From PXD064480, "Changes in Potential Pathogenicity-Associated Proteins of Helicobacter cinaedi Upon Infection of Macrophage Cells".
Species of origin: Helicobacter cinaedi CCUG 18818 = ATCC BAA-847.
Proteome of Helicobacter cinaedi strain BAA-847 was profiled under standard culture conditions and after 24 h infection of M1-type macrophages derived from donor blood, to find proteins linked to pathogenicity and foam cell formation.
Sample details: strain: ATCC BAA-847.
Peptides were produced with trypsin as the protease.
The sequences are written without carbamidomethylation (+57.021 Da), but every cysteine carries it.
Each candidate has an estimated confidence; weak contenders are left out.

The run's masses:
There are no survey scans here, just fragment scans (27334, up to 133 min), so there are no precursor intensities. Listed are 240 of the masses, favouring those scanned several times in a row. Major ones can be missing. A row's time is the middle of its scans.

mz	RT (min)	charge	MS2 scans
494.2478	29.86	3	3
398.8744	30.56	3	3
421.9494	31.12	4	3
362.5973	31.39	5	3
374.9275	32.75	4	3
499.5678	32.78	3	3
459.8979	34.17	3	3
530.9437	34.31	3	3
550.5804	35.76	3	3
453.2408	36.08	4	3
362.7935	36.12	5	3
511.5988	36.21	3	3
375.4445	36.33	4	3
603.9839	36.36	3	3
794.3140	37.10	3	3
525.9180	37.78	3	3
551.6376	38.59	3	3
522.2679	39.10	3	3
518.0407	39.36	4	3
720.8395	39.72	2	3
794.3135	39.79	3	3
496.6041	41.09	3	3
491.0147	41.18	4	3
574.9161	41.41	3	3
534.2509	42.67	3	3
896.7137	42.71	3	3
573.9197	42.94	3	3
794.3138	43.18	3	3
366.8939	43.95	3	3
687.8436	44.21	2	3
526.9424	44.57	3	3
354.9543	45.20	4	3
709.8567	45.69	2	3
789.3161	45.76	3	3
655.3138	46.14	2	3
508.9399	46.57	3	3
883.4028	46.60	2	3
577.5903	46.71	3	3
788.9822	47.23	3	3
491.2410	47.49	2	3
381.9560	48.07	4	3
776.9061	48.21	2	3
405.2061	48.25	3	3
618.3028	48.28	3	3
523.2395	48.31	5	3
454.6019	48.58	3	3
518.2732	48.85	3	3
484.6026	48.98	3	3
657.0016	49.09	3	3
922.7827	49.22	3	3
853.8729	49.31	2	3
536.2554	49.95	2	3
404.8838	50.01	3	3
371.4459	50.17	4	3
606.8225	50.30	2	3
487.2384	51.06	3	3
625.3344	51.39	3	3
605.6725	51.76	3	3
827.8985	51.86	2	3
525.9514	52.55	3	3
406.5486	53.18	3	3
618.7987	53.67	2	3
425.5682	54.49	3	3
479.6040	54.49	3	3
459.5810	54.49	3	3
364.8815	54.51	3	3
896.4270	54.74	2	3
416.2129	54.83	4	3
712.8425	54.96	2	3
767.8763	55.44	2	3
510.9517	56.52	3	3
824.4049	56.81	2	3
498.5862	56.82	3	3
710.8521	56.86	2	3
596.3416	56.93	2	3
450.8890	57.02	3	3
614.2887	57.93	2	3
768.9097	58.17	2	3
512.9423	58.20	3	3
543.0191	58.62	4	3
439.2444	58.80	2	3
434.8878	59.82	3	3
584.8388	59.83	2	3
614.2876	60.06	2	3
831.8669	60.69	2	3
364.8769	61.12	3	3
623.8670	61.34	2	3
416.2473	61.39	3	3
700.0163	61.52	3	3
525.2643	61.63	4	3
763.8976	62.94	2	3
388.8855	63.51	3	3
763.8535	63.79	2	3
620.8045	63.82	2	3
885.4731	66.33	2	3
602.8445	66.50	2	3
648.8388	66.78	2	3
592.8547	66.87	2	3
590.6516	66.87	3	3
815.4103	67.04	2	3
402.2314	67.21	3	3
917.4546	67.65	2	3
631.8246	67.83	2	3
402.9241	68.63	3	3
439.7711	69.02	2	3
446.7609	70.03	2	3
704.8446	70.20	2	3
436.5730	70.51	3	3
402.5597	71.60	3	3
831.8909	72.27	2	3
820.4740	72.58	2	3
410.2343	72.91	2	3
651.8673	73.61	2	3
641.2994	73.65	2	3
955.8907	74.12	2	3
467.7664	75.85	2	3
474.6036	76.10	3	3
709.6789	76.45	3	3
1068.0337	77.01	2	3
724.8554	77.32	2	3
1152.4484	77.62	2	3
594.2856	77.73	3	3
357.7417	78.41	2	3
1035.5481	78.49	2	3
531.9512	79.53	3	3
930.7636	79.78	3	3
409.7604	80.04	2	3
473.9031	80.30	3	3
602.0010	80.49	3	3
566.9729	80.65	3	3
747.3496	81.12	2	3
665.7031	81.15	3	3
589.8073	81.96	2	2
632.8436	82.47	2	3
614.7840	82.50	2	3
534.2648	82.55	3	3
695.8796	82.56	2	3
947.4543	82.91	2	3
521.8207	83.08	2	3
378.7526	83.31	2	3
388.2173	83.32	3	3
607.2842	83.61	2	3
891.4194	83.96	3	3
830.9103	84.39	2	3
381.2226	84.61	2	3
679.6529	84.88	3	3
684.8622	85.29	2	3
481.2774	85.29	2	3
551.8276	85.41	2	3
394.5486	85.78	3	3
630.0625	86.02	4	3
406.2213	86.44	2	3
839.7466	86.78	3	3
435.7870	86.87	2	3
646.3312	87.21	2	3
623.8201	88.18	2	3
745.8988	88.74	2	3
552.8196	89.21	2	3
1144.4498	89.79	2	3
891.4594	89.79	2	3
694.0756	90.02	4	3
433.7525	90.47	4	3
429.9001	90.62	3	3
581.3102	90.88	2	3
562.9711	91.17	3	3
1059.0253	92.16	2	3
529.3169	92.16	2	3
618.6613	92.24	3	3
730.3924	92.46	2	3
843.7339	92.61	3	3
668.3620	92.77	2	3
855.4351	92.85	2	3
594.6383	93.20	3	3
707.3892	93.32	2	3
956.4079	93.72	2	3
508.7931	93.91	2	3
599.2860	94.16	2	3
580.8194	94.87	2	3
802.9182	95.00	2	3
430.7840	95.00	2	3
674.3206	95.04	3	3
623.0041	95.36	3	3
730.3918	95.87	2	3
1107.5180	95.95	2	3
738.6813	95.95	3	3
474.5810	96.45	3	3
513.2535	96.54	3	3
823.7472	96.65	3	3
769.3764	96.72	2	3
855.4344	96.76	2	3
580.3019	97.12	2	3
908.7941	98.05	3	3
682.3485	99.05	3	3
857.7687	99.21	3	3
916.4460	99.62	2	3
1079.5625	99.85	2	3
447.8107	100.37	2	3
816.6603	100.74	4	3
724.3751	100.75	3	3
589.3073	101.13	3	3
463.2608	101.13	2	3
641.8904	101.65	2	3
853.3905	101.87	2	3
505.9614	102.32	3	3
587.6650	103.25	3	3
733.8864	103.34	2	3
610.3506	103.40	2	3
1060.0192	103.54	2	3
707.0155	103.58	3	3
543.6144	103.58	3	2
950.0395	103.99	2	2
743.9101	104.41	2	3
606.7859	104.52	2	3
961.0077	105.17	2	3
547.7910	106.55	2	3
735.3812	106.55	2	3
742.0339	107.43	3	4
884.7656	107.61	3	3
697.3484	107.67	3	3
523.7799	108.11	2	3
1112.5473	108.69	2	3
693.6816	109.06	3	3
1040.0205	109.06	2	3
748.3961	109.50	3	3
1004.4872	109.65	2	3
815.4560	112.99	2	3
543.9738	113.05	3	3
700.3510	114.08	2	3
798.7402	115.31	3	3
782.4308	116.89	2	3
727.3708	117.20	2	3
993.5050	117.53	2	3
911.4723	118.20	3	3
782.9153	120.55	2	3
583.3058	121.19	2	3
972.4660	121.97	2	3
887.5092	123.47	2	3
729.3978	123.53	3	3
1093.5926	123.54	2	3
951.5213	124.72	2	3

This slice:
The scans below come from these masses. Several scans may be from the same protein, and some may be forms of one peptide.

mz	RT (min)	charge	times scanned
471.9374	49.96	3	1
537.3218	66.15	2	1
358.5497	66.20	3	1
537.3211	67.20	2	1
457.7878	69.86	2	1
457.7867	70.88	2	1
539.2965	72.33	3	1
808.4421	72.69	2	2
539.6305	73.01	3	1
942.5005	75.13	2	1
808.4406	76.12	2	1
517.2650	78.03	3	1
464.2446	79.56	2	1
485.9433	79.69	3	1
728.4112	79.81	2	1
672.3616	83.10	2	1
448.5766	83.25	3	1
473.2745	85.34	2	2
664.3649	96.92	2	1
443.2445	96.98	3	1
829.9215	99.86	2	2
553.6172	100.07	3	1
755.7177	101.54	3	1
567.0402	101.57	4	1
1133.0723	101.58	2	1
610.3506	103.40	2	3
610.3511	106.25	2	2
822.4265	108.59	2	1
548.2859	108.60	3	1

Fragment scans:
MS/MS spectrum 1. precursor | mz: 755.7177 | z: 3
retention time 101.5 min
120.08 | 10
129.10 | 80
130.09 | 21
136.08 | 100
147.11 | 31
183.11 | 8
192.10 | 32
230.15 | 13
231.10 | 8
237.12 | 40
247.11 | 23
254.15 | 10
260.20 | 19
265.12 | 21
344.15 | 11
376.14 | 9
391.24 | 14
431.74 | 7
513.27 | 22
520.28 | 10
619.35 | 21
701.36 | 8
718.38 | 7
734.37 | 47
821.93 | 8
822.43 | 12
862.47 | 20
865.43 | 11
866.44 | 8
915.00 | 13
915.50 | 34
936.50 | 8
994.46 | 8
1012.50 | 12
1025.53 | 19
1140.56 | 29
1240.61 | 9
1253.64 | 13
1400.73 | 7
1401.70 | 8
Peak annotations: 147.11 y1 +K; 260.20 y2 +L; 391.24 y3 +M; 520.28 y4 +E; 619.35 y5 +V; 734.37 y6 +D; 862.47 y7 +K; 431.74 y7^2+; 1025.53 y8 +Y; 513.27 y8^2+; 1140.56 y9 +D; 1253.64 y10 +I; 821.93 y13^2+ +LEF; 936.50 y15^2+ +TK; 701.36 y17^3+ +TE; 265.12 b2 +YT; 865.43 b7; 1012.50 b8 +F; 1240.61 b10 +ID; 129.10 y1-18; 130.09 y1-17; 247.11 b2-18; 718.38 b6-18; 994.46 b16-18^2+; 237.12 a2; 230.15 int TK; 231.10 int TE; 344.15 int DVE; 120.08 F immonium; 136.08 Y immonium; 822.43 y13^2+ 13C
Assignment: YTETKLEFIDYKDVEMLK 0.99
From: Small ribosomal subunit protein bS18 (rpsR, A0AAI8ML97)

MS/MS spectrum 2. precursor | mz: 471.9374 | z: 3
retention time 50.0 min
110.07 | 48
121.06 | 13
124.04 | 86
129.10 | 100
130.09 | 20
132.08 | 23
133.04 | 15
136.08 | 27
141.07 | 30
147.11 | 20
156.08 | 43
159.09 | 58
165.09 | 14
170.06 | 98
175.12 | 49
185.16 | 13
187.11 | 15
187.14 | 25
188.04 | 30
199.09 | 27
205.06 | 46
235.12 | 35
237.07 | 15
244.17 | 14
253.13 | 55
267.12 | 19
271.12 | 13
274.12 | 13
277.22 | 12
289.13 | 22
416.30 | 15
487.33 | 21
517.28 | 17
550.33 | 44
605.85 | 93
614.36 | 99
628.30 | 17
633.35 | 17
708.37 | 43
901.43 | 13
Peak annotations: 175.12 y1 +R; 416.30 y3 +IK; 487.33 y4 +A; 550.33 y9^2+; 614.36 y10^2+ +Q; 605.85 y10-17^2+; 159.09 W immonium
Assignment: WQERVEVAIKR 0.99
From: Small ribosomal subunit protein bS18 (rpsR, A0AAI8ML97)

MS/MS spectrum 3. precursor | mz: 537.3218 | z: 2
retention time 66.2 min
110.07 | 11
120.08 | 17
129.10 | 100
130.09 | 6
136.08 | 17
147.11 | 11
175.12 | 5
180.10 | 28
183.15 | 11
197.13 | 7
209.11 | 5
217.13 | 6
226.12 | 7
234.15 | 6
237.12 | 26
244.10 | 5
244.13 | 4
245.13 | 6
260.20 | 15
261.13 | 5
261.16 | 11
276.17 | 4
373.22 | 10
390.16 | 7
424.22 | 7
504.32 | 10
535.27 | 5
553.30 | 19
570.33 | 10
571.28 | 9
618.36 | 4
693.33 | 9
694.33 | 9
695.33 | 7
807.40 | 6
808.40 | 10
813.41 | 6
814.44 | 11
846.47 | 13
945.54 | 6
Peak annotations: 260.20 y2 +KI; 504.32 y4 +PF; 618.36 y5 +N; 846.47 y7 +VE; 945.54 y8 +V; 570.33 b5; 814.44 b7 +PF; 553.30 b5-17; 373.22 int PFK; 120.08 F immonium
Assignment: KVVENPFKI 0.99
From: Small ribosomal subunit protein bS18 (rpsR, A0AAI8ML97)

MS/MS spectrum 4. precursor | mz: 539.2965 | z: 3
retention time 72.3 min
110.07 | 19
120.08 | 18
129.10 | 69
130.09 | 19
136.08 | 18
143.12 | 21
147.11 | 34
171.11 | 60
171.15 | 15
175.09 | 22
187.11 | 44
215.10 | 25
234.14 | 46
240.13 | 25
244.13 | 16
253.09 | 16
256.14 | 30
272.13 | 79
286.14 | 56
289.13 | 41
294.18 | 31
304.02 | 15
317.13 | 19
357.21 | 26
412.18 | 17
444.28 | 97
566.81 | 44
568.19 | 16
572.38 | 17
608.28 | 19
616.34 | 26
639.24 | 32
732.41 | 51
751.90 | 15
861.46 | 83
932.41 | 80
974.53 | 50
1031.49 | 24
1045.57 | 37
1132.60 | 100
Peak annotations: 147.11 y1 +K; 234.14 y2 +S; 444.28 y4 +PI; 572.38 y5 +K; 732.41 y6 +C; 974.53 y8 +IE; 1045.57 y9 +A; 1132.60 y10 +S; 566.81 y10^2+; 616.34 y11^2+ +V; 751.90 y14^2+ +GDV; 171.11 b2 +IG; 286.14 b3 +D; 129.10 y1-18; 130.09 y1-17; 143.12 a2; 187.11 int VS; 215.10 int DV; 272.13 int GDV; 289.13 int CK; 357.21 int VVSA
Assignment: IGDVVSAIECKPISK 0.99
From: Small ribosomal subunit protein uS17 (rpsQ, A0AAI8QGD4)

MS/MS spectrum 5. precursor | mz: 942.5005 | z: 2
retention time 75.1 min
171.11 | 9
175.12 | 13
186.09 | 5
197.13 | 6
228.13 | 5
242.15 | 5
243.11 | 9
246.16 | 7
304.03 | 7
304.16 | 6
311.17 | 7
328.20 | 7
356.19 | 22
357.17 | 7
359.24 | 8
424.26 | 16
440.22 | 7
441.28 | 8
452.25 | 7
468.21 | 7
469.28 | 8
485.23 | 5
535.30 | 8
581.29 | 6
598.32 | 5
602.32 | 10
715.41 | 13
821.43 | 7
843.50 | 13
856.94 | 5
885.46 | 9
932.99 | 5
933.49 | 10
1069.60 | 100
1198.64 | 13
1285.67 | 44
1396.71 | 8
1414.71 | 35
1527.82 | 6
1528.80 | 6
Peak annotations: none made
Assignment: unidentified

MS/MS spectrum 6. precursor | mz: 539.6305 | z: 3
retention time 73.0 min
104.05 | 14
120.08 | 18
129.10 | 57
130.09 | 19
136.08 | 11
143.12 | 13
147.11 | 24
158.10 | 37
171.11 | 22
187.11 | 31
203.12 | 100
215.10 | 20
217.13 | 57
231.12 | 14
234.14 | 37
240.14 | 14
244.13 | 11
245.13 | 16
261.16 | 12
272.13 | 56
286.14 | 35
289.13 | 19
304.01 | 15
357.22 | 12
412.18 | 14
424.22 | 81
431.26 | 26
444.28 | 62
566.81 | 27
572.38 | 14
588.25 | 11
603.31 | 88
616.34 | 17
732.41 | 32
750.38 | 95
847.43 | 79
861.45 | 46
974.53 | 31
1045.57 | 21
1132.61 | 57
Peak annotations: 147.11 y1 +K; 234.14 y2 +S; 444.28 y4 +PI; 572.38 y5 +K; 732.41 y6 +C; 861.45 y7 +E; 974.53 y8 +I; 1045.57 y9 +A; 1132.61 y10 +S; 566.81 y10^2+; 616.34 y11^2+ +V; 171.11 b2 +IG; 286.14 b3 +D; 129.10 y1-18; 130.09 y1-17; 143.12 a2; 272.13 int GDV; 357.22 int VVSA
Assignment: IGDVVSAIECKPISK selected as M+1 0.99
From: Small ribosomal subunit protein uS17 (rpsQ, A0AAI8QGD4)

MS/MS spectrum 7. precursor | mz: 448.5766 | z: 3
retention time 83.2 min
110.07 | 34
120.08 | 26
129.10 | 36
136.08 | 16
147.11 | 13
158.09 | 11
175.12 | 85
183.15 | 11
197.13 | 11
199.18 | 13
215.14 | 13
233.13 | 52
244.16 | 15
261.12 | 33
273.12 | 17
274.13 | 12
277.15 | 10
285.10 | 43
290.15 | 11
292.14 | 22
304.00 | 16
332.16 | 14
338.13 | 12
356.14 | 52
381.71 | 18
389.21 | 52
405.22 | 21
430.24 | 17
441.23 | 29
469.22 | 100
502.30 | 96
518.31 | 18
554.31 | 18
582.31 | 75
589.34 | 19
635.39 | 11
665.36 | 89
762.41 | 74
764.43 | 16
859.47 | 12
Peak annotations: 175.12 y1 +R; 290.15 y2 +D; 389.21 y3 +V; 502.30 y4 +I; 665.36 y5 +Y; 762.41 y6 +P; 381.71 y6^2+; 285.10 b2 +HM[Oxidation]; 356.14 b3 +A; 469.22 b4 +L; 582.31 b5 +I; 158.09 y1-17; 273.12 y2-17; 292.14 b3-64; 338.13 b3-18; 405.22 b4-64; 518.31 b5-64; 441.23 a4; 554.31 a5; 233.13 int PY-28; 261.12 int PY; 277.15 int YI; 332.16 int M[Oxidation]AL; 110.07 H immonium; 136.08 Y immonium
Assignment: HM[Oxidation]ALIPYIVDR 0.99
From: Small ribosomal subunit protein bS18 (rpsR, A0AAI8ML97)

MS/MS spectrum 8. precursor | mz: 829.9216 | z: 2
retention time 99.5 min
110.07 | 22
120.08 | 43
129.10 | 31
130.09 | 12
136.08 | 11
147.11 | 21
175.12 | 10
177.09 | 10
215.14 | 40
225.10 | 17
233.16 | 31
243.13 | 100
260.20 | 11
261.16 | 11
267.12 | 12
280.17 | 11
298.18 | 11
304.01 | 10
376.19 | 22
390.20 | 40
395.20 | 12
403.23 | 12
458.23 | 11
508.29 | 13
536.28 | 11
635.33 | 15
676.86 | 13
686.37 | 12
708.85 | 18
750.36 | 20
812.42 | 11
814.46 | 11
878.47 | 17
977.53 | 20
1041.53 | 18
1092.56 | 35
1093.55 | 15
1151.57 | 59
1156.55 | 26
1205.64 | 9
Peak annotations: 147.11 y1 +K; 260.20 y2 +L; 536.28 y4 +EM[Oxidation]; 750.36 y6 +DV; 878.47 y7 +K; 1041.53 y8 +Y; 1156.55 y9 +D; 635.33 y10^2+ +I; 708.85 y11^2+ +F; 243.13 b2 +LE; 390.20 b3 +F; 129.10 y1-18; 130.09 y1-17; 814.46 y7-64; 977.53 y8-64; 1092.56 y9-64; 1205.64 y10-64; 676.86 y11-64^2+; 215.14 a2; 233.16 int FI-28; 261.16 int FI; 376.19 int FID; 120.08 F immonium; 136.08 Y immonium
Assignment: LEFIDYKDVEM[Oxidation]LK 0.99
From: Small ribosomal subunit protein bS18 (rpsR, A0AAI8ML97)

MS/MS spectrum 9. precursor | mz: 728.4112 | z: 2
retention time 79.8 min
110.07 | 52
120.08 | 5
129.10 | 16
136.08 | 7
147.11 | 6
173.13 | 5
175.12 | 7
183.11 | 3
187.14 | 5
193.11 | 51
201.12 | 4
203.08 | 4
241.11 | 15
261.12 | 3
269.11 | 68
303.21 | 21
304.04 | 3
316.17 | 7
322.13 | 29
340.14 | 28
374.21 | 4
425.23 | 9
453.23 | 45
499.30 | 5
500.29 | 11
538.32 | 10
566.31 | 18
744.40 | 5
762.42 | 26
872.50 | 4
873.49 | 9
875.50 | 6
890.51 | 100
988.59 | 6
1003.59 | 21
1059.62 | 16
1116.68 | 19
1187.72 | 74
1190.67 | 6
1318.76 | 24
Peak annotations: 147.11 y1 +K; 303.21 y2 +R; 890.51 y7; 1003.59 y8 +I; 1116.68 y9 +L; 1187.72 y10 +A; 1318.76 y11 +M; 269.11 b2 +HM; 340.14 b3 +A; 453.23 b4 +L; 566.31 b5 +I; 129.10 y1-18; 499.30 y4-18; 872.50 y7-18; 873.49 y7-17; 322.13 b3-18; 241.11 a2; 425.23 a4; 538.32 a5; 203.08 int MA; 261.12 int PY; 316.17 int MAL; 374.21 int IPY; 744.40 int PYIVDR; 110.07 H immonium; 136.08 Y immonium
Assignment: HMALIPYIVDRK 0.99
From: Small ribosomal subunit protein bS18 (rpsR, A0AAI8ML97)

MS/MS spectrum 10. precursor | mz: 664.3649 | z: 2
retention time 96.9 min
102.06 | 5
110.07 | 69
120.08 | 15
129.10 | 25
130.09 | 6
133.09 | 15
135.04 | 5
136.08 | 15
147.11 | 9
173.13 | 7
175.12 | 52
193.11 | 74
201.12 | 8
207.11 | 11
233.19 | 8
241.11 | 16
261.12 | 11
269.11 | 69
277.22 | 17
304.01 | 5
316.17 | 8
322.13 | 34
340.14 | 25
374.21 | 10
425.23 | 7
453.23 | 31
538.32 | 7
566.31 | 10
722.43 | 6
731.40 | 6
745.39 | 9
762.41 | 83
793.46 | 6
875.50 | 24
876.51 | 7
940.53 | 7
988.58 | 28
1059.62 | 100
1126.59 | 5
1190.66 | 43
Against scan 7, this peptide measures about 15.99 Da lighter. Shared peaks include scan 7's y1 and y6. Moved by the same mass: that scan's b2 to 269.11, b3 to 340.14, b4 to 453.23, b5 to 566.31.
Peak annotations: 175.12 y1 +R; 762.41 y6; 875.50 y7 +I; 988.58 y8 +L; 1059.62 y9 +A; 1190.66 y10 +M; 269.11 b2 +HM; 340.14 b3 +A; 453.23 b4 +L; 566.31 b5 +I; 745.39 y6-17; 322.13 b3-18; 241.11 a2; 425.23 a4; 261.12 int PY; 316.17 int MAL; 374.21 int IPY; 110.07 H immonium; 136.08 Y immonium
Assignment: HMALIPYIVDR 0.99
From: Small ribosomal subunit protein bS18 (rpsR, A0AAI8ML97)

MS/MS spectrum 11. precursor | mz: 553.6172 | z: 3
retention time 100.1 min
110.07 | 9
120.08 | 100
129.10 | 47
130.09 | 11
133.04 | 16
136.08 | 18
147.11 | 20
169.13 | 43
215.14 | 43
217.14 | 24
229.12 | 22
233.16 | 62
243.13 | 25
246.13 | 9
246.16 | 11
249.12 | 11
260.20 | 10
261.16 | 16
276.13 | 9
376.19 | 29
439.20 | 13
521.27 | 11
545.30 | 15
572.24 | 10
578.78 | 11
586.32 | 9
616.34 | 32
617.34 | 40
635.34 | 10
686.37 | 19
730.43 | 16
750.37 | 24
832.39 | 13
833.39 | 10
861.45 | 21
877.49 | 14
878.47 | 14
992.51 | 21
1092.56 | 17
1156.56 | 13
Same neutral mass as scan 8, in a different charge state. Shared peaks include scan 8's b2, y1, y2, y6, y7 and y9.
Peak annotations: 147.11 y1 +K; 260.20 y2 +L; 635.34 y5 +VEM[Oxidation]; 750.37 y6 +D; 878.47 y7 +K; 521.27 y8^2+ +Y; 1156.56 y9 +D; 578.78 y9^2+; 243.13 b2 +LE; 129.10 y1-18; 130.09 y1-17; 617.34 y5-18; 686.37 y6-64; 861.45 y7-17; 1092.56 y9-64; 215.14 a2; 229.12 int ID; 233.16 int FI-28; 261.16 int FI; 376.19 int FID; 120.08 F immonium; 136.08 Y immonium
Assignment: LEFIDYKDVEM[Oxidation]LK 0.99
From: Small ribosomal subunit protein bS18 (rpsR, A0AAI8ML97)

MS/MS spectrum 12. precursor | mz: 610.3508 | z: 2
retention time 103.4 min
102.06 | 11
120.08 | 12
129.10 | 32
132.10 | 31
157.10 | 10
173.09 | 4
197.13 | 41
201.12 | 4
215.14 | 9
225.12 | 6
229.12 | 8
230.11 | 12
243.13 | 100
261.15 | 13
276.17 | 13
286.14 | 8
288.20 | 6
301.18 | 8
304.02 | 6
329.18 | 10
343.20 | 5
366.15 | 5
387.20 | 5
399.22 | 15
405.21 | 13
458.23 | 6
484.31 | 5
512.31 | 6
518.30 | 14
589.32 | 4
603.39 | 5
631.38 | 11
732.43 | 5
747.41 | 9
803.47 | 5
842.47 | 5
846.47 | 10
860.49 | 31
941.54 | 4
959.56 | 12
Peak annotations: 132.10 y1 +L; 261.15 y2 +E; 589.32 y6; 276.17 b2 +FK; 405.21 b3 +E; 518.30 b4 +I; 631.38 b5 +I; 732.43 b6 +T; 803.47 b7 +A; 860.49 b8 +G; 959.56 b9 +V; 243.13 y2-18; 399.22 y4-18; 387.20 b3-18; 842.47 b8-18; 941.54 b9-18; 603.39 a5; 129.10 int GV-28; 157.10 int GV; 173.09 int TA; 197.13 int IT-18; 201.12 int VE-28; 215.14 int IT; 229.12 int VE; 230.11 int TAG; 286.14 int GVE; 329.18 int TAGV; 343.20 int ITAG; 484.31 int KEII; 102.06 E immonium; 120.08 F immonium
Assignment: FKEIITAGVEL 0.99
From: Small ribosomal subunit protein uS17 (rpsQ, A0AAI8QGD4)

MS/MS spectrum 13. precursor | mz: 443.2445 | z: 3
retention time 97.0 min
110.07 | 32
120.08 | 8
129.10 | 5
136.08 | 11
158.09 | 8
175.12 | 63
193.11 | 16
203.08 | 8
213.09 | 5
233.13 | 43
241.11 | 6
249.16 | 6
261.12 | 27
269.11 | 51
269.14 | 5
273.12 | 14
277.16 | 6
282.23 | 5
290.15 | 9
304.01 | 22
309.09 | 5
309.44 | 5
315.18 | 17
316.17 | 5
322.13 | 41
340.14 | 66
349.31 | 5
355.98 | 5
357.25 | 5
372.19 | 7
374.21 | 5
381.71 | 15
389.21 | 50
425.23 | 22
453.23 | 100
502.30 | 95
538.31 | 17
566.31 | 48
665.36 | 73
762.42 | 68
Same neutral mass as scan 10, at another charge and at about the same time. The peaks in common include that scan's b2, b3, b4, b5, y1 and y6.
Peak annotations: 175.12 y1 +R; 290.15 y2 +D; 389.21 y3 +V; 502.30 y4 +I; 665.36 y5 +Y; 762.42 y6 +P; 381.71 y6^2+; 269.11 b2 +HM; 340.14 b3 +A; 453.23 b4 +L; 566.31 b5 +I; 158.09 y1-17; 273.12 y2-17; 372.19 y3-17; 322.13 b3-18; 241.11 a2; 425.23 a4; 538.31 a5; 203.08 int MA; 233.13 int PY-28; 249.16 int YI-28; 261.12 int PY; 277.16 int YI; 374.21 int IPY; 110.07 H immonium; 136.08 Y immonium
Assignment: HMALIPYIVDR 0.99
From: Small ribosomal subunit protein bS18 (rpsR, A0AAI8ML97)

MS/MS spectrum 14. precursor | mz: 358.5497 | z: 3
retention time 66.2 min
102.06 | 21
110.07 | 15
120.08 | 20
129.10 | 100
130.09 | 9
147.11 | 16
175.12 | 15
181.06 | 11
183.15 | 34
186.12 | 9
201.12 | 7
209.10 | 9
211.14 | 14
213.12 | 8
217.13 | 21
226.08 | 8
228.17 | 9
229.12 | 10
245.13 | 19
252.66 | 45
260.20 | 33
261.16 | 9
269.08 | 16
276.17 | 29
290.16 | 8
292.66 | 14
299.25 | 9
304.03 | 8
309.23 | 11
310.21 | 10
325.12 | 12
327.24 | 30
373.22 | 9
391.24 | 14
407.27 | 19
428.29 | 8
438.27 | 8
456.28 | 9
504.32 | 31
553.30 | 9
Peak annotations: 260.20 y2 +KI; 407.27 y3 +F; 504.32 y4 +P; 252.66 y4^2+; 228.17 b2 +KV; 327.24 b3 +V; 456.28 b4 +E; 211.14 b2-17; 309.23 b3-18; 310.21 b3-17; 438.27 b4-18; 553.30 b5-17; 299.25 a3; 428.29 a4; 373.22 int PFK; 102.06 E immonium; 120.08 F immonium
Assignment: KVVENPFKI 0.99
From: Small ribosomal subunit protein bS18 (rpsR, A0AAI8ML97)

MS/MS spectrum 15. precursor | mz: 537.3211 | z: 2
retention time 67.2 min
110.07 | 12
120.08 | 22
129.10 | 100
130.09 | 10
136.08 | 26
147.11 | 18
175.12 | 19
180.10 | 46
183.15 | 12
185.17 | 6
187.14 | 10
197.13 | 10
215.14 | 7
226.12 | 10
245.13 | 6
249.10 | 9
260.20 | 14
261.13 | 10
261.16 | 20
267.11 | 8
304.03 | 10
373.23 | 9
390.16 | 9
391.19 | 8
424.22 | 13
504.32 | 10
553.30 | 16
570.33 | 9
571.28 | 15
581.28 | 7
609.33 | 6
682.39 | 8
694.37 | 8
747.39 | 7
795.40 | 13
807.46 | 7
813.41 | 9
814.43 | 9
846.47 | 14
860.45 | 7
The same precursor as scan 3. Shared peaks include scan 3's b5, b7, y2, y4 and y7.
Peak annotations: 260.20 y2 +KI; 504.32 y4 +PF; 846.47 y7 +VEN; 570.33 b5; 814.43 b7 +PF; 553.30 b5-17; 120.08 F immonium
Assignment: KVVENPFKI 0.90
From: Small ribosomal subunit protein bS18 (rpsR, A0AAI8ML97)

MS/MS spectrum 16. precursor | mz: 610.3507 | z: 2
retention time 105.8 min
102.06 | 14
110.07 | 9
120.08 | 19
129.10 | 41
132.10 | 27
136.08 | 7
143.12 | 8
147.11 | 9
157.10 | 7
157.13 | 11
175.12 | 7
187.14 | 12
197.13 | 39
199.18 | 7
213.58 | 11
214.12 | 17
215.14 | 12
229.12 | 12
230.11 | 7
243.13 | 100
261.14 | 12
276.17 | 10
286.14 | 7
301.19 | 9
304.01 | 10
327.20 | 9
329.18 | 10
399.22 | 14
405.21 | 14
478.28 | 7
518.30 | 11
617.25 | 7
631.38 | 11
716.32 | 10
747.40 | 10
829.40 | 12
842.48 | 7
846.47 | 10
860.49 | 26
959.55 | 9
The same precursor as scan 12, but 2 min later. Recurring here: that scan's b2, b3, b4, b5, b8, b9, y1 and y2.
Peak annotations: 132.10 y1 +L; 261.14 y2 +E; 276.17 b2 +FK; 405.21 b3 +E; 518.30 b4 +I; 631.38 b5 +I; 860.49 b8 +TAG; 959.55 b9 +V; 243.13 y2-18; 399.22 y4-18; 842.48 b8-18; 129.10 int GV-28; 157.10 int GV; 187.14 int IT-28; 197.13 int IT-18; 215.14 int IT; 229.12 int VE; 230.11 int TAG; 286.14 int GVE; 329.18 int TAGV; 102.06 E immonium; 120.08 F immonium
Assignment: FKEIITAGVEL 0.99
From: Small ribosomal subunit protein uS17 (rpsQ, A0AAI8QGD4)

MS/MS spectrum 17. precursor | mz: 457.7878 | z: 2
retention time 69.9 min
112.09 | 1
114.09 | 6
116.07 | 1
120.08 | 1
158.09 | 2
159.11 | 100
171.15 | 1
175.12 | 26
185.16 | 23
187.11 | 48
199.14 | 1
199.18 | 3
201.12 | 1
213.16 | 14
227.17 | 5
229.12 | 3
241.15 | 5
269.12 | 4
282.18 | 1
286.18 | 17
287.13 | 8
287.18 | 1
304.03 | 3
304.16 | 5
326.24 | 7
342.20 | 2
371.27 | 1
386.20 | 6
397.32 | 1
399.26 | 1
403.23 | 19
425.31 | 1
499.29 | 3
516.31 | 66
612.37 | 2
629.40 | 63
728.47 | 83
Peak annotations: 175.12 y1 +R; 304.16 y2 +E; 403.23 y3 +V; 516.31 y4 +L; 629.40 y5 +I; 728.47 y6 +V; 187.11 b2 +SV; 286.18 b3 +V; 399.26 b4 +I; 158.09 y1-17; 287.13 y2-17; 386.20 y3-17; 499.29 y4-17; 612.37 y5-17; 159.11 a2; 371.27 a4; 171.15 int VV-28; 185.16 int VI-28; 199.14 int VV; 199.18 int IL-28; 201.12 int VE-28; 213.16 int VI; 227.17 int IL; 229.12 int VE; 326.24 int VIL; 342.20 int LVE; 425.31 int VVIL; 112.09 R-17 immonium
Assignment: SVVILVER 0.99
From: Small ribosomal subunit protein uS17 (rpsQ, A0AAI8QGD4)

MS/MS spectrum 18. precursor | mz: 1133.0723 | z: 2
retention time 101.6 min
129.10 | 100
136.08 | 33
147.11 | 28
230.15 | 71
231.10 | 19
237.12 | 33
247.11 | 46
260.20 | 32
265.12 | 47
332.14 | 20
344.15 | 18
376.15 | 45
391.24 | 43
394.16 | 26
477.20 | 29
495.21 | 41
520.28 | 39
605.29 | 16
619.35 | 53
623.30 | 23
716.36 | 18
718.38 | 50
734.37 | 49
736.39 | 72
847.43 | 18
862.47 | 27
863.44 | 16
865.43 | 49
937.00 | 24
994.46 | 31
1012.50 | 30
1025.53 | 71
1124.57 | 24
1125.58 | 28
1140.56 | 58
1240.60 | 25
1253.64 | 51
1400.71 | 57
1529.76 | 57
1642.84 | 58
The same neutral mass as scan 1, at another charge and at about the same time. The peaks in common include scan 1's y3, y4, y5, y6, y7, y8, y9 and y10.
Peak annotations: 147.11 y1 +K; 260.20 y2 +L; 391.24 y3 +M; 520.28 y4 +E; 619.35 y5 +V; 734.37 y6 +D; 862.47 y7 +K; 1025.53 y8 +Y; 1140.56 y9 +D; 1253.64 y10 +I; 1400.71 y11 +F; 1529.76 y12 +E; 1642.84 y13 +L; 265.12 b2 +YT; 394.16 b3 +E; 495.21 b4 +T; 623.30 b5 +K; 736.39 b6 +L; 865.43 b7 +E; 1012.50 b8 +F; 1125.58 b9 +I; 1240.60 b10 +D; 129.10 y1-18; 716.36 y6-18; 247.11 b2-18; 376.15 b3-18; 477.20 b4-18; 605.29 b5-18; 718.38 b6-18; 994.46 b16-18^2+; 237.12 a2; 1124.57 p-17^2+; 230.15 int TK; 231.10 int TE; 332.14 int TET; 344.15 int DVE; 136.08 Y immonium
Assignment: YTETKLEFIDYKDVEMLK 0.99
From: Small ribosomal subunit protein bS18 (rpsR, A0AAI8ML97)

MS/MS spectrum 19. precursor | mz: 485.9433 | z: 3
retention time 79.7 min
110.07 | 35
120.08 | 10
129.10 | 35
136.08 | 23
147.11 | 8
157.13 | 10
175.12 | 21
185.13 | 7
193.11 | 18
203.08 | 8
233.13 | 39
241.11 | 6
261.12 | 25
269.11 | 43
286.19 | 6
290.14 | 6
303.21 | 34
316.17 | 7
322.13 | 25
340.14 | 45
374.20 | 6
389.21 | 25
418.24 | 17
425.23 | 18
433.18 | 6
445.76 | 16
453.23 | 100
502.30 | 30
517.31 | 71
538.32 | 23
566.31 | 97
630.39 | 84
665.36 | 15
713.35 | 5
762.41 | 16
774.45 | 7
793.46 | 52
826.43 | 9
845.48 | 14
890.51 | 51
The same neutral mass as scan 9, in a different charge state and at about the same time. Recurring here: scan 9's b2, b3, b4, b5, y1, y2 and y7.
Peak annotations: 147.11 y1 +K; 303.21 y2 +R; 418.24 y3 +D; 517.31 y4 +V; 630.39 y5 +I; 793.46 y6 +Y; 890.51 y7 +P; 445.76 y7^2+; 502.30 y8^2+ +I; 269.11 b2 +HM; 340.14 b3 +A; 453.23 b4 +L; 566.31 b5 +I; 826.43 b7 +PY; 129.10 y1-18; 286.19 y2-17; 322.13 b3-18; 241.11 a2; 425.23 a4; 538.32 a5; 157.13 int AL-28; 185.13 int AL; 203.08 int MA; 233.13 int PY-28; 261.12 int PY; 316.17 int MAL; 374.20 int IPY; 110.07 H immonium; 136.08 Y immonium
Assignment: HMALIPYIVDRK 0.99
From: Small ribosomal subunit protein bS18 (rpsR, A0AAI8ML97)

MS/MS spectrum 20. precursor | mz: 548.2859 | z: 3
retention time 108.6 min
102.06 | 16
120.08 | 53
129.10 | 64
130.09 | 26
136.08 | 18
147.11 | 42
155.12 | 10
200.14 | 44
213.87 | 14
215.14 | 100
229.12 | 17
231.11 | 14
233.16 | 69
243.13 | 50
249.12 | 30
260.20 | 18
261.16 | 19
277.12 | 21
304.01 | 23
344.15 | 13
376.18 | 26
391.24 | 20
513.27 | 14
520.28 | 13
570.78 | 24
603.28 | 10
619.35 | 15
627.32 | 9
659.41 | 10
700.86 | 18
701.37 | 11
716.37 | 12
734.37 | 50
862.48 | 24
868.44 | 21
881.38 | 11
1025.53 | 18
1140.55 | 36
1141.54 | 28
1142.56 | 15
Against scan 8, the neutral mass is about 15.99 Da lighter. Recurring here: scan 8's b2, y1 and y2. Shifted by that mass: that scan's y4 to 520.28, y6 to 734.37, y7 to 862.48, y8 to 1025.53, y9 to 1140.55.
Peak annotations: 147.11 y1 +K; 260.20 y2 +L; 391.24 y3 +M; 520.28 y4 +E; 619.35 y5 +V; 734.37 y6 +D; 862.48 y7 +K; 1025.53 y8 +Y; 513.27 y8^2+; 1140.55 y9 +D; 570.78 y9^2+; 627.32 y10^2+ +I; 700.86 y11^2+ +F; 243.13 b2 +LE; 129.10 y1-18; 130.09 y1-17; 716.37 y6-18; 215.14 a2; 229.12 int ID; 233.16 int FI-28; 249.12 int EF-28; 261.16 int FI; 277.12 int EF; 344.15 int DVE; 376.18 int FID; 102.06 E immonium; 120.08 F immonium; 136.08 Y immonium
Assignment: LEFIDYKDVEMLK 0.99
From: Small ribosomal subunit protein bS18 (rpsR, A0AAI8ML97)

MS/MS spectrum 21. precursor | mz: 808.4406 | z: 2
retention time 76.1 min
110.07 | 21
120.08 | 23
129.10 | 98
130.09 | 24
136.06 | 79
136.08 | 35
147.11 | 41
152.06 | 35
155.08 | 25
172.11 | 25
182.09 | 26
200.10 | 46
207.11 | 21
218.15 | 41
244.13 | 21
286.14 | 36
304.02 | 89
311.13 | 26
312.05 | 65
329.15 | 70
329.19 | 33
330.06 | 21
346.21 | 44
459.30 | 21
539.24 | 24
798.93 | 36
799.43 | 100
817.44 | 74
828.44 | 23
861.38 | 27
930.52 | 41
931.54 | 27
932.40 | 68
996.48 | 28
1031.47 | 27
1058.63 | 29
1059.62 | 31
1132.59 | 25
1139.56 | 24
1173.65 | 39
Peak annotations: 147.11 y1 +K; 218.15 y2 +A; 346.21 y3 +Q; 459.30 y4 +I; 817.44 y7 +TQE; 930.52 y8 +I; 1058.63 y9 +K; 1173.65 y10 +D; 200.10 b2 +QA; 329.15 b3 +E; 129.10 y1-18; 130.09 y1-17; 329.19 y3-17; 182.09 b2-18; 311.13 b3-18; 539.24 b5-18; 1139.56 b10-17; 172.11 a2; 798.93 p-18^2+; 799.43 p-17^2+; 244.13 int DK
Assignment: QAEIDKITQEIQAK selected as M+1 0.90
From: Fumarate reductase flavoprotein subunit (frdA, A0AAI8MPC7)

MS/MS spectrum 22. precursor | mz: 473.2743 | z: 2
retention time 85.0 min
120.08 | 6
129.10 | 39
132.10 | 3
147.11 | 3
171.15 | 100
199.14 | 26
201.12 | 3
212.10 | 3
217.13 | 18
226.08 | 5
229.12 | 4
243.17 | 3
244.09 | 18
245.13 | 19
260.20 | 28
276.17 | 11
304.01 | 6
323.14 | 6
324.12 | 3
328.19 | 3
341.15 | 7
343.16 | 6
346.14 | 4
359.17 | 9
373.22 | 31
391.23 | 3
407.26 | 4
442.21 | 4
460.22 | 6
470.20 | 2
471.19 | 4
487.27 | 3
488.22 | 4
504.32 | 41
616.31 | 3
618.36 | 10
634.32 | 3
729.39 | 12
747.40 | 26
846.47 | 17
Compared with scan 14, the neutral mass is about 128.09 Da lighter. The peaks in common include that scan's y2, y3 and y4. Shifted by that mass: that scan's b3 to 199.14 (b2 here), b4 to 328.19 (b3 here).
Peak annotations: 132.10 y1 +I; 260.20 y2 +K; 407.26 y3 +F; 504.32 y4 +P; 618.36 y5 +N; 747.40 y6 +E; 846.47 y7 +V; 199.14 b2 +VV; 328.19 b3 +E; 243.17 y2-17; 729.39 y6-18; 171.15 a2; 201.12 int VE-28; 212.10 int NP; 217.13 int PF-28; 226.08 int EN-18; 229.12 int VE; 244.09 int EN; 245.13 int PF; 276.17 int FK; 323.14 int ENP-18; 341.15 int ENP; 343.16 int VEN; 359.17 int NPF; 373.22 int PFK; 487.27 int NPFK; 488.22 int ENPF; 120.08 F immonium
Assignment: VVENPFKI 0.99
From: Small ribosomal subunit protein bS18 (rpsR, A0AAI8ML97)

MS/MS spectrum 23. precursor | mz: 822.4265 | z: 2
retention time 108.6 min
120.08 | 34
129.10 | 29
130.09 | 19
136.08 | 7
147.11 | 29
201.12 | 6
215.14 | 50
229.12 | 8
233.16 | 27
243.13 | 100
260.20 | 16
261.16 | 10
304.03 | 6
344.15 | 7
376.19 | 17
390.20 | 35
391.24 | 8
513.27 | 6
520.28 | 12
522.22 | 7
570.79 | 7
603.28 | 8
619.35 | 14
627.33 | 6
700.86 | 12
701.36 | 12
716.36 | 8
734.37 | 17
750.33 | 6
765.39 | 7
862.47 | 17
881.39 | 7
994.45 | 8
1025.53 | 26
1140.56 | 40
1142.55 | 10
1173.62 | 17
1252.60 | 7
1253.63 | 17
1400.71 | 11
Peak annotations: 147.11 y1 +K; 260.20 y2 +L; 391.24 y3 +M; 520.28 y4 +E; 619.35 y5 +V; 734.37 y6 +D; 862.47 y7 +K; 1025.53 y8 +Y; 513.27 y8^2+; 1140.56 y9 +D; 570.79 y9^2+; 627.33 y10^2+ +I; 1400.71 y11 +F; 700.86 y11^2+; 765.39 y12^2+ +E; 243.13 b2 +LE; 390.20 b3 +F; 1252.60 b10; 129.10 y1-18; 130.09 y1-17; 716.36 y6-18; 215.14 a2; 201.12 int ID-28; 229.12 int ID; 233.16 int FI-28; 261.16 int FI; 344.15 int DVE; 376.19 int FID; 522.22 int DYKD; 120.08 F immonium; 136.08 Y immonium; 701.36 y11^2+ 13C
Assignment: LEFIDYKDVEMLK selected as M+1 0.99
From: Small ribosomal subunit protein bS18 (rpsR, A0AAI8ML97)

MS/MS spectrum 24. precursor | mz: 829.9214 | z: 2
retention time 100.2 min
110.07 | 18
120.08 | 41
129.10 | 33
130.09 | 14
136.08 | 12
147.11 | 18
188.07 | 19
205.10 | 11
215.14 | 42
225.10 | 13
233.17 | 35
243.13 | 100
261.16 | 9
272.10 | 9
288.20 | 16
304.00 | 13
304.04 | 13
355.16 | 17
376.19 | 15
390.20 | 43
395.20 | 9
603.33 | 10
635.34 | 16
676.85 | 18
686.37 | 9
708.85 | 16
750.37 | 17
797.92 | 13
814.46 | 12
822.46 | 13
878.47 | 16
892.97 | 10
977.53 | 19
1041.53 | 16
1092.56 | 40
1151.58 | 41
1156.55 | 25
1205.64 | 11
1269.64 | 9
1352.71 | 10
The same precursor as scan 8. The peaks in common include scan 8's b2, b3, y1, y6, y7, y8, y9 and y11^2+.
Peak annotations: 147.11 y1 +K; 635.34 y5; 750.37 y6 +D; 878.47 y7 +K; 1041.53 y8 +Y; 1156.55 y9 +D; 1269.64 y10 +I; 708.85 y11^2+ +F; 243.13 b2 +LE; 390.20 b3 +F; 129.10 y1-18; 130.09 y1-17; 686.37 y6-64; 814.46 y7-64; 977.53 y8-64; 1092.56 y9-64; 1205.64 y10-64; 1352.71 y11-64; 676.85 y11-64^2+; 215.14 a2; 797.92 p-64^2+; 233.17 int FI-28; 261.16 int FI; 376.19 int FID; 120.08 F immonium; 136.08 Y immonium
Assignment: LEFIDYKDVEM[Oxidation]LK 0.99
From: Small ribosomal subunit protein bS18 (rpsR, A0AAI8ML97)

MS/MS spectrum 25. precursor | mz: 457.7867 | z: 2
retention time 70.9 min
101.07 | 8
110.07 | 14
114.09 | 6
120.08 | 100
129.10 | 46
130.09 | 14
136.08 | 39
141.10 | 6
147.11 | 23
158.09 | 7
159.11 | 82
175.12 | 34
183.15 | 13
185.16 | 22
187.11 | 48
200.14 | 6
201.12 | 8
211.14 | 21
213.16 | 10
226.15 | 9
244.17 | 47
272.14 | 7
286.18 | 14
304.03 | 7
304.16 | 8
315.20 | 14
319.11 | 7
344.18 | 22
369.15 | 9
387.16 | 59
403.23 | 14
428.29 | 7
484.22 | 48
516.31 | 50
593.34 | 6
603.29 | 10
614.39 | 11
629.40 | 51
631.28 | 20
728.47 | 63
The same precursor as scan 17. The peaks in common include that scan's b2, b3, y1, y2, y3, y4, y5 and y6.
Peak annotations: 175.12 y1 +R; 304.16 y2 +E; 403.23 y3 +V; 516.31 y4 +L; 629.40 y5 +I; 315.20 y5^2+; 728.47 y6 +V; 187.11 b2 +SV; 286.18 b3 +V; 158.09 y1-17; 159.11 a2
Assignment: SVVILVER 0.99
From: Small ribosomal subunit protein uS17 (rpsQ, A0AAI8QGD4)

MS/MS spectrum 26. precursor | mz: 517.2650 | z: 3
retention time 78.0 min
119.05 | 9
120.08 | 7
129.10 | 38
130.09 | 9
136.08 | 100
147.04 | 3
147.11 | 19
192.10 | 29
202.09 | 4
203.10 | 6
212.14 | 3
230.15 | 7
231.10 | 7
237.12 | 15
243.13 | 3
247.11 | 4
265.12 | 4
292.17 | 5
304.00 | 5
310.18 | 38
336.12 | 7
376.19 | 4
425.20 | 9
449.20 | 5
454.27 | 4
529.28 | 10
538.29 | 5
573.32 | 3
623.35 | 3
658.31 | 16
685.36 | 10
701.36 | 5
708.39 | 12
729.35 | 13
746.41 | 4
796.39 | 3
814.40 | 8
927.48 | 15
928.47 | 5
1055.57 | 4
Compared with scan 18, the neutral mass is about 715.36 Da lighter. The peaks in common include that scan's b2 and y1. Moved by the same mass: that scan's y8 to 310.18 (y2 here), y9 to 425.20 (y3 here), y10 to 538.29 (y4 here), y11 to 685.36 (y5 here), y12 to 814.40 (y6 here).
Peak annotations: 147.11 y1 +K; 310.18 y2 +Y; 425.20 y3 +D; 538.29 y4 +I; 685.36 y5 +F; 814.40 y6 +E; 927.48 y7 +L; 1055.57 y8 +K; 265.12 b2 +YT; 129.10 y1-18; 130.09 y1-17; 292.17 y2-18; 796.39 y6-18; 247.11 b2-18; 237.12 a2; 203.10 int TE-28; 212.14 int TK-18; 230.15 int TK; 231.10 int TE; 243.13 int LE; 376.19 int FID; 120.08 F immonium; 136.08 Y immonium
Assignment: YTETKLEFIDYK 0.99
From: Small ribosomal subunit protein bS18 (rpsR, A0AAI8ML97)

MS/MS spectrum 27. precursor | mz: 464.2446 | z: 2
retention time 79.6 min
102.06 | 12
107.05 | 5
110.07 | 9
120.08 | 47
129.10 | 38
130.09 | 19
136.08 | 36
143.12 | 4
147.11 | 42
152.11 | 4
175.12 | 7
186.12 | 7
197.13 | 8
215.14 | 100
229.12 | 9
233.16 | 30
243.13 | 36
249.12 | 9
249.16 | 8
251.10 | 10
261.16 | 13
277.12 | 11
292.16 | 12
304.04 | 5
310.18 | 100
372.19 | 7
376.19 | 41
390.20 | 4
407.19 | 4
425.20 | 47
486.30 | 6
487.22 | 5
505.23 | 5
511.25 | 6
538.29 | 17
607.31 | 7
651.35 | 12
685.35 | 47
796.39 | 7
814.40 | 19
Relative to scan 26, this peptide measures about 622.30 Da lighter. Shared peaks include that scan's y1, y2, y3, y4, y5 and y6.
Peak annotations: 147.11 y1 +K; 310.18 y2 +Y; 425.20 y3 +D; 538.29 y4 +I; 685.35 y5 +F; 814.40 y6 +E; 243.13 b2 +LE; 390.20 b3 +F; 129.10 y1-18; 130.09 y1-17; 292.16 y2-18; 407.19 y3-18; 796.39 y6-18; 372.19 b3-18; 215.14 a2; 229.12 int ID; 233.16 int FI-28; 249.12 int EF-28; 261.16 int FI; 277.12 int EF; 376.19 int FID; 505.23 int EFID; 102.06 E immonium; 120.08 F immonium; 136.08 Y immonium
Assignment: LEFIDYK 0.99
From: Small ribosomal subunit protein bS18 (rpsR, A0AAI8ML97)

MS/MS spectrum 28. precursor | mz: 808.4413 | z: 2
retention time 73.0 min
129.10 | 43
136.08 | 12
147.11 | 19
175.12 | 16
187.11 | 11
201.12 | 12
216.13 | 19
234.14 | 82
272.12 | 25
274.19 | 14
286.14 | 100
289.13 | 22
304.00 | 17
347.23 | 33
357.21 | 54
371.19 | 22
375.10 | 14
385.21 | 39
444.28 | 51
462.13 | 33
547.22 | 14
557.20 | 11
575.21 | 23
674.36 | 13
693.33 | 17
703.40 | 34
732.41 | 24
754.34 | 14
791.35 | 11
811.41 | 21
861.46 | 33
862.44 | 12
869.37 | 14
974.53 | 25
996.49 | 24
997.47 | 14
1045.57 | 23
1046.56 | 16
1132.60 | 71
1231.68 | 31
The same neutral mass as scan 4, at another charge. Recurring here: that scan's b3, y1, y2, y4, y6, y8, y9 and y10.
Peak annotations: 147.11 y1 +K; 234.14 y2 +S; 347.23 y3 +I; 444.28 y4 +P; 732.41 y6 +CK; 861.46 y7 +E; 974.53 y8 +I; 1045.57 y9 +A; 1132.60 y10 +S; 1231.68 y11 +V; 286.14 b3 +IGD; 385.21 b4 +V; 129.10 y1-18; 216.13 y2-18; 357.21 a4; 187.11 int VS; 201.12 int IS; 272.12 int GDV; 289.13 int CK; 371.19 int GDVV
Assignment: IGDVVSAIECKPISK 0.99
From: Small ribosomal subunit protein uS17 (rpsQ, A0AAI8QGD4)

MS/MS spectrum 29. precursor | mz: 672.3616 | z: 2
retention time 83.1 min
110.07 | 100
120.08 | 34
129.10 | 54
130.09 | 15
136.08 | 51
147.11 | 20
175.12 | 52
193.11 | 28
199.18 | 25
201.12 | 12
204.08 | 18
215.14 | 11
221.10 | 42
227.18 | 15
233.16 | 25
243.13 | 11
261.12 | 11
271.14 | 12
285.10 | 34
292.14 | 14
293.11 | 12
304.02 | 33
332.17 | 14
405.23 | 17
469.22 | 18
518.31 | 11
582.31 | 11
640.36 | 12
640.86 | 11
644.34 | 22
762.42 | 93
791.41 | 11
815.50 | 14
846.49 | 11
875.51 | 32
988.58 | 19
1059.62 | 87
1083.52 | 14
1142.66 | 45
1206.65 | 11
The same neutral mass as scan 7, in a different charge state and at about the same time. Recurring here: scan 7's b2, b4, b5, y1 and y6.
Peak annotations: 175.12 y1 +R; 762.42 y6; 875.51 y7 +I; 988.58 y8 +L; 1059.62 y9 +A; 1206.65 y10 +M[Oxidation]; 285.10 b2 +HM[Oxidation]; 469.22 b4 +AL; 582.31 b5 +I; 1142.66 y10-64; 221.10 b2-64; 292.14 b3-64; 405.23 b4-64; 518.31 b5-64; 640.36 p-64^2+; 199.18 int LI-28; 227.18 int LI; 261.12 int PY; 332.17 int M[Oxidation]AL; 110.07 H immonium; 136.08 Y immonium
Assignment: HM[Oxidation]ALIPYIVDR 0.99
From: Small ribosomal subunit protein bS18 (rpsR, A0AAI8ML97)

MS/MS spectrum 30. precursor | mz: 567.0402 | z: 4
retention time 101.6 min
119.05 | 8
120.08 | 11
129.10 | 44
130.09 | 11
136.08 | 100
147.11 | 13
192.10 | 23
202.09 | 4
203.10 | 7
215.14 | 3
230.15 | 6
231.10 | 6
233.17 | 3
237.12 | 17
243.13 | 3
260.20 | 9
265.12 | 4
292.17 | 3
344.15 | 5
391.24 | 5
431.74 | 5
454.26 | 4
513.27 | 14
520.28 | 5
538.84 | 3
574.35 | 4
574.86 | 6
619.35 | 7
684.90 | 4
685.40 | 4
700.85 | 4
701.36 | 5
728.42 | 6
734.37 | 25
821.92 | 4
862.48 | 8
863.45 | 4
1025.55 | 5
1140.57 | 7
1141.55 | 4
The same neutral mass as scan 1, in a different charge state and at about the same time. The peaks in common include that scan's y6, y7, y7^2+, y8, y8^2+, y9, y13^2+ and y17^3+.
Peak annotations: 147.11 y1 +K; 260.20 y2 +L; 391.24 y3 +M; 520.28 y4 +E; 619.35 y5 +V; 734.37 y6 +D; 862.48 y7 +K; 431.74 y7^2+; 1025.55 y8 +Y; 513.27 y8^2+; 1140.57 y9 +D; 700.85 y11^2+ +FI; 821.92 y13^2+ +LE; 701.36 y17^3+; 265.12 b2 +YT; 129.10 y1-18; 130.09 y1-17; 237.12 a2; 203.10 int TE-28; 215.14 int LE-28; 230.15 int TK; 231.10 int TE; 243.13 int LE; 292.17 int YK; 344.15 int DVE; 120.08 F immonium; 136.08 Y immonium
Assignment: YTETKLEFIDYKDVEMLK 0.99
From: Small ribosomal subunit protein bS18 (rpsR, A0AAI8ML97)

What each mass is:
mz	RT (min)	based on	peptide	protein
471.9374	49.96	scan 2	WQERVEVAIKR	rpsR
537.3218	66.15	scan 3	KVVENPFKI	rpsR
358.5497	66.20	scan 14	KVVENPFKI	rpsR
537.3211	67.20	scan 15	KVVENPFKI	rpsR
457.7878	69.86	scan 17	SVVILVER	rpsQ
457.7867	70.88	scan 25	SVVILVER	rpsQ
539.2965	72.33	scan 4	IGDVVSAIECKPISK	rpsQ
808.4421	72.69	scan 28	IGDVVSAIECKPISK	rpsQ
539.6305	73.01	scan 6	IGDVVSAIECKPISK selected as M+1	rpsQ
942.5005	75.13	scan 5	no label	-
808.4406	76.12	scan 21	QAEIDKITQEIQAK selected as M+1	frdA
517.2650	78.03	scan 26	YTETKLEFIDYK	rpsR
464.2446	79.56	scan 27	LEFIDYK	rpsR
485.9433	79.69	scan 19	HMALIPYIVDRK	rpsR
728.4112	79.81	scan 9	HMALIPYIVDRK	rpsR
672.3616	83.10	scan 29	HM[Oxidation]ALIPYIVDR	rpsR
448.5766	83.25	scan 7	HM[Oxidation]ALIPYIVDR	rpsR
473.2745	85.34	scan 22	VVENPFKI	rpsR
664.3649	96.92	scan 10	HMALIPYIVDR	rpsR
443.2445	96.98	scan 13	HMALIPYIVDR	rpsR
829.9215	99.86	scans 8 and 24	LEFIDYKDVEM[Oxidation]LK	rpsR
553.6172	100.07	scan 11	LEFIDYKDVEM[Oxidation]LK	rpsR
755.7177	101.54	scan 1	YTETKLEFIDYKDVEMLK	rpsR
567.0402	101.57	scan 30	YTETKLEFIDYKDVEMLK	rpsR
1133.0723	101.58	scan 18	YTETKLEFIDYKDVEMLK	rpsR
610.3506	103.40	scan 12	FKEIITAGVEL	rpsQ
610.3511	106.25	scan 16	FKEIITAGVEL	rpsQ
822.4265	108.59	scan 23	LEFIDYKDVEMLK selected as M+1	rpsR
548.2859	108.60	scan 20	LEFIDYKDVEMLK	rpsR

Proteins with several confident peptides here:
- Scans 1, 2, 3, 7, 8, 9, 10, 11, 13, 14, 15, 18, 19, 20, 22, 23, 24, 26, 27, 29 and 30: 9 peptides of Small ribosomal subunit protein bS18 (rpsR, A0AAI8ML97). These scans cover residues 13-30, 51-61 and 64-84 of its 84 residues.
- Scans 4, 6, 12, 16, 17, 25 and 28: 3 peptides of Small ribosomal subunit protein uS17 (rpsQ, A0AAI8QGD4). These scans cover residues 23-30, 58-72 and 78-88 of its 88 residues.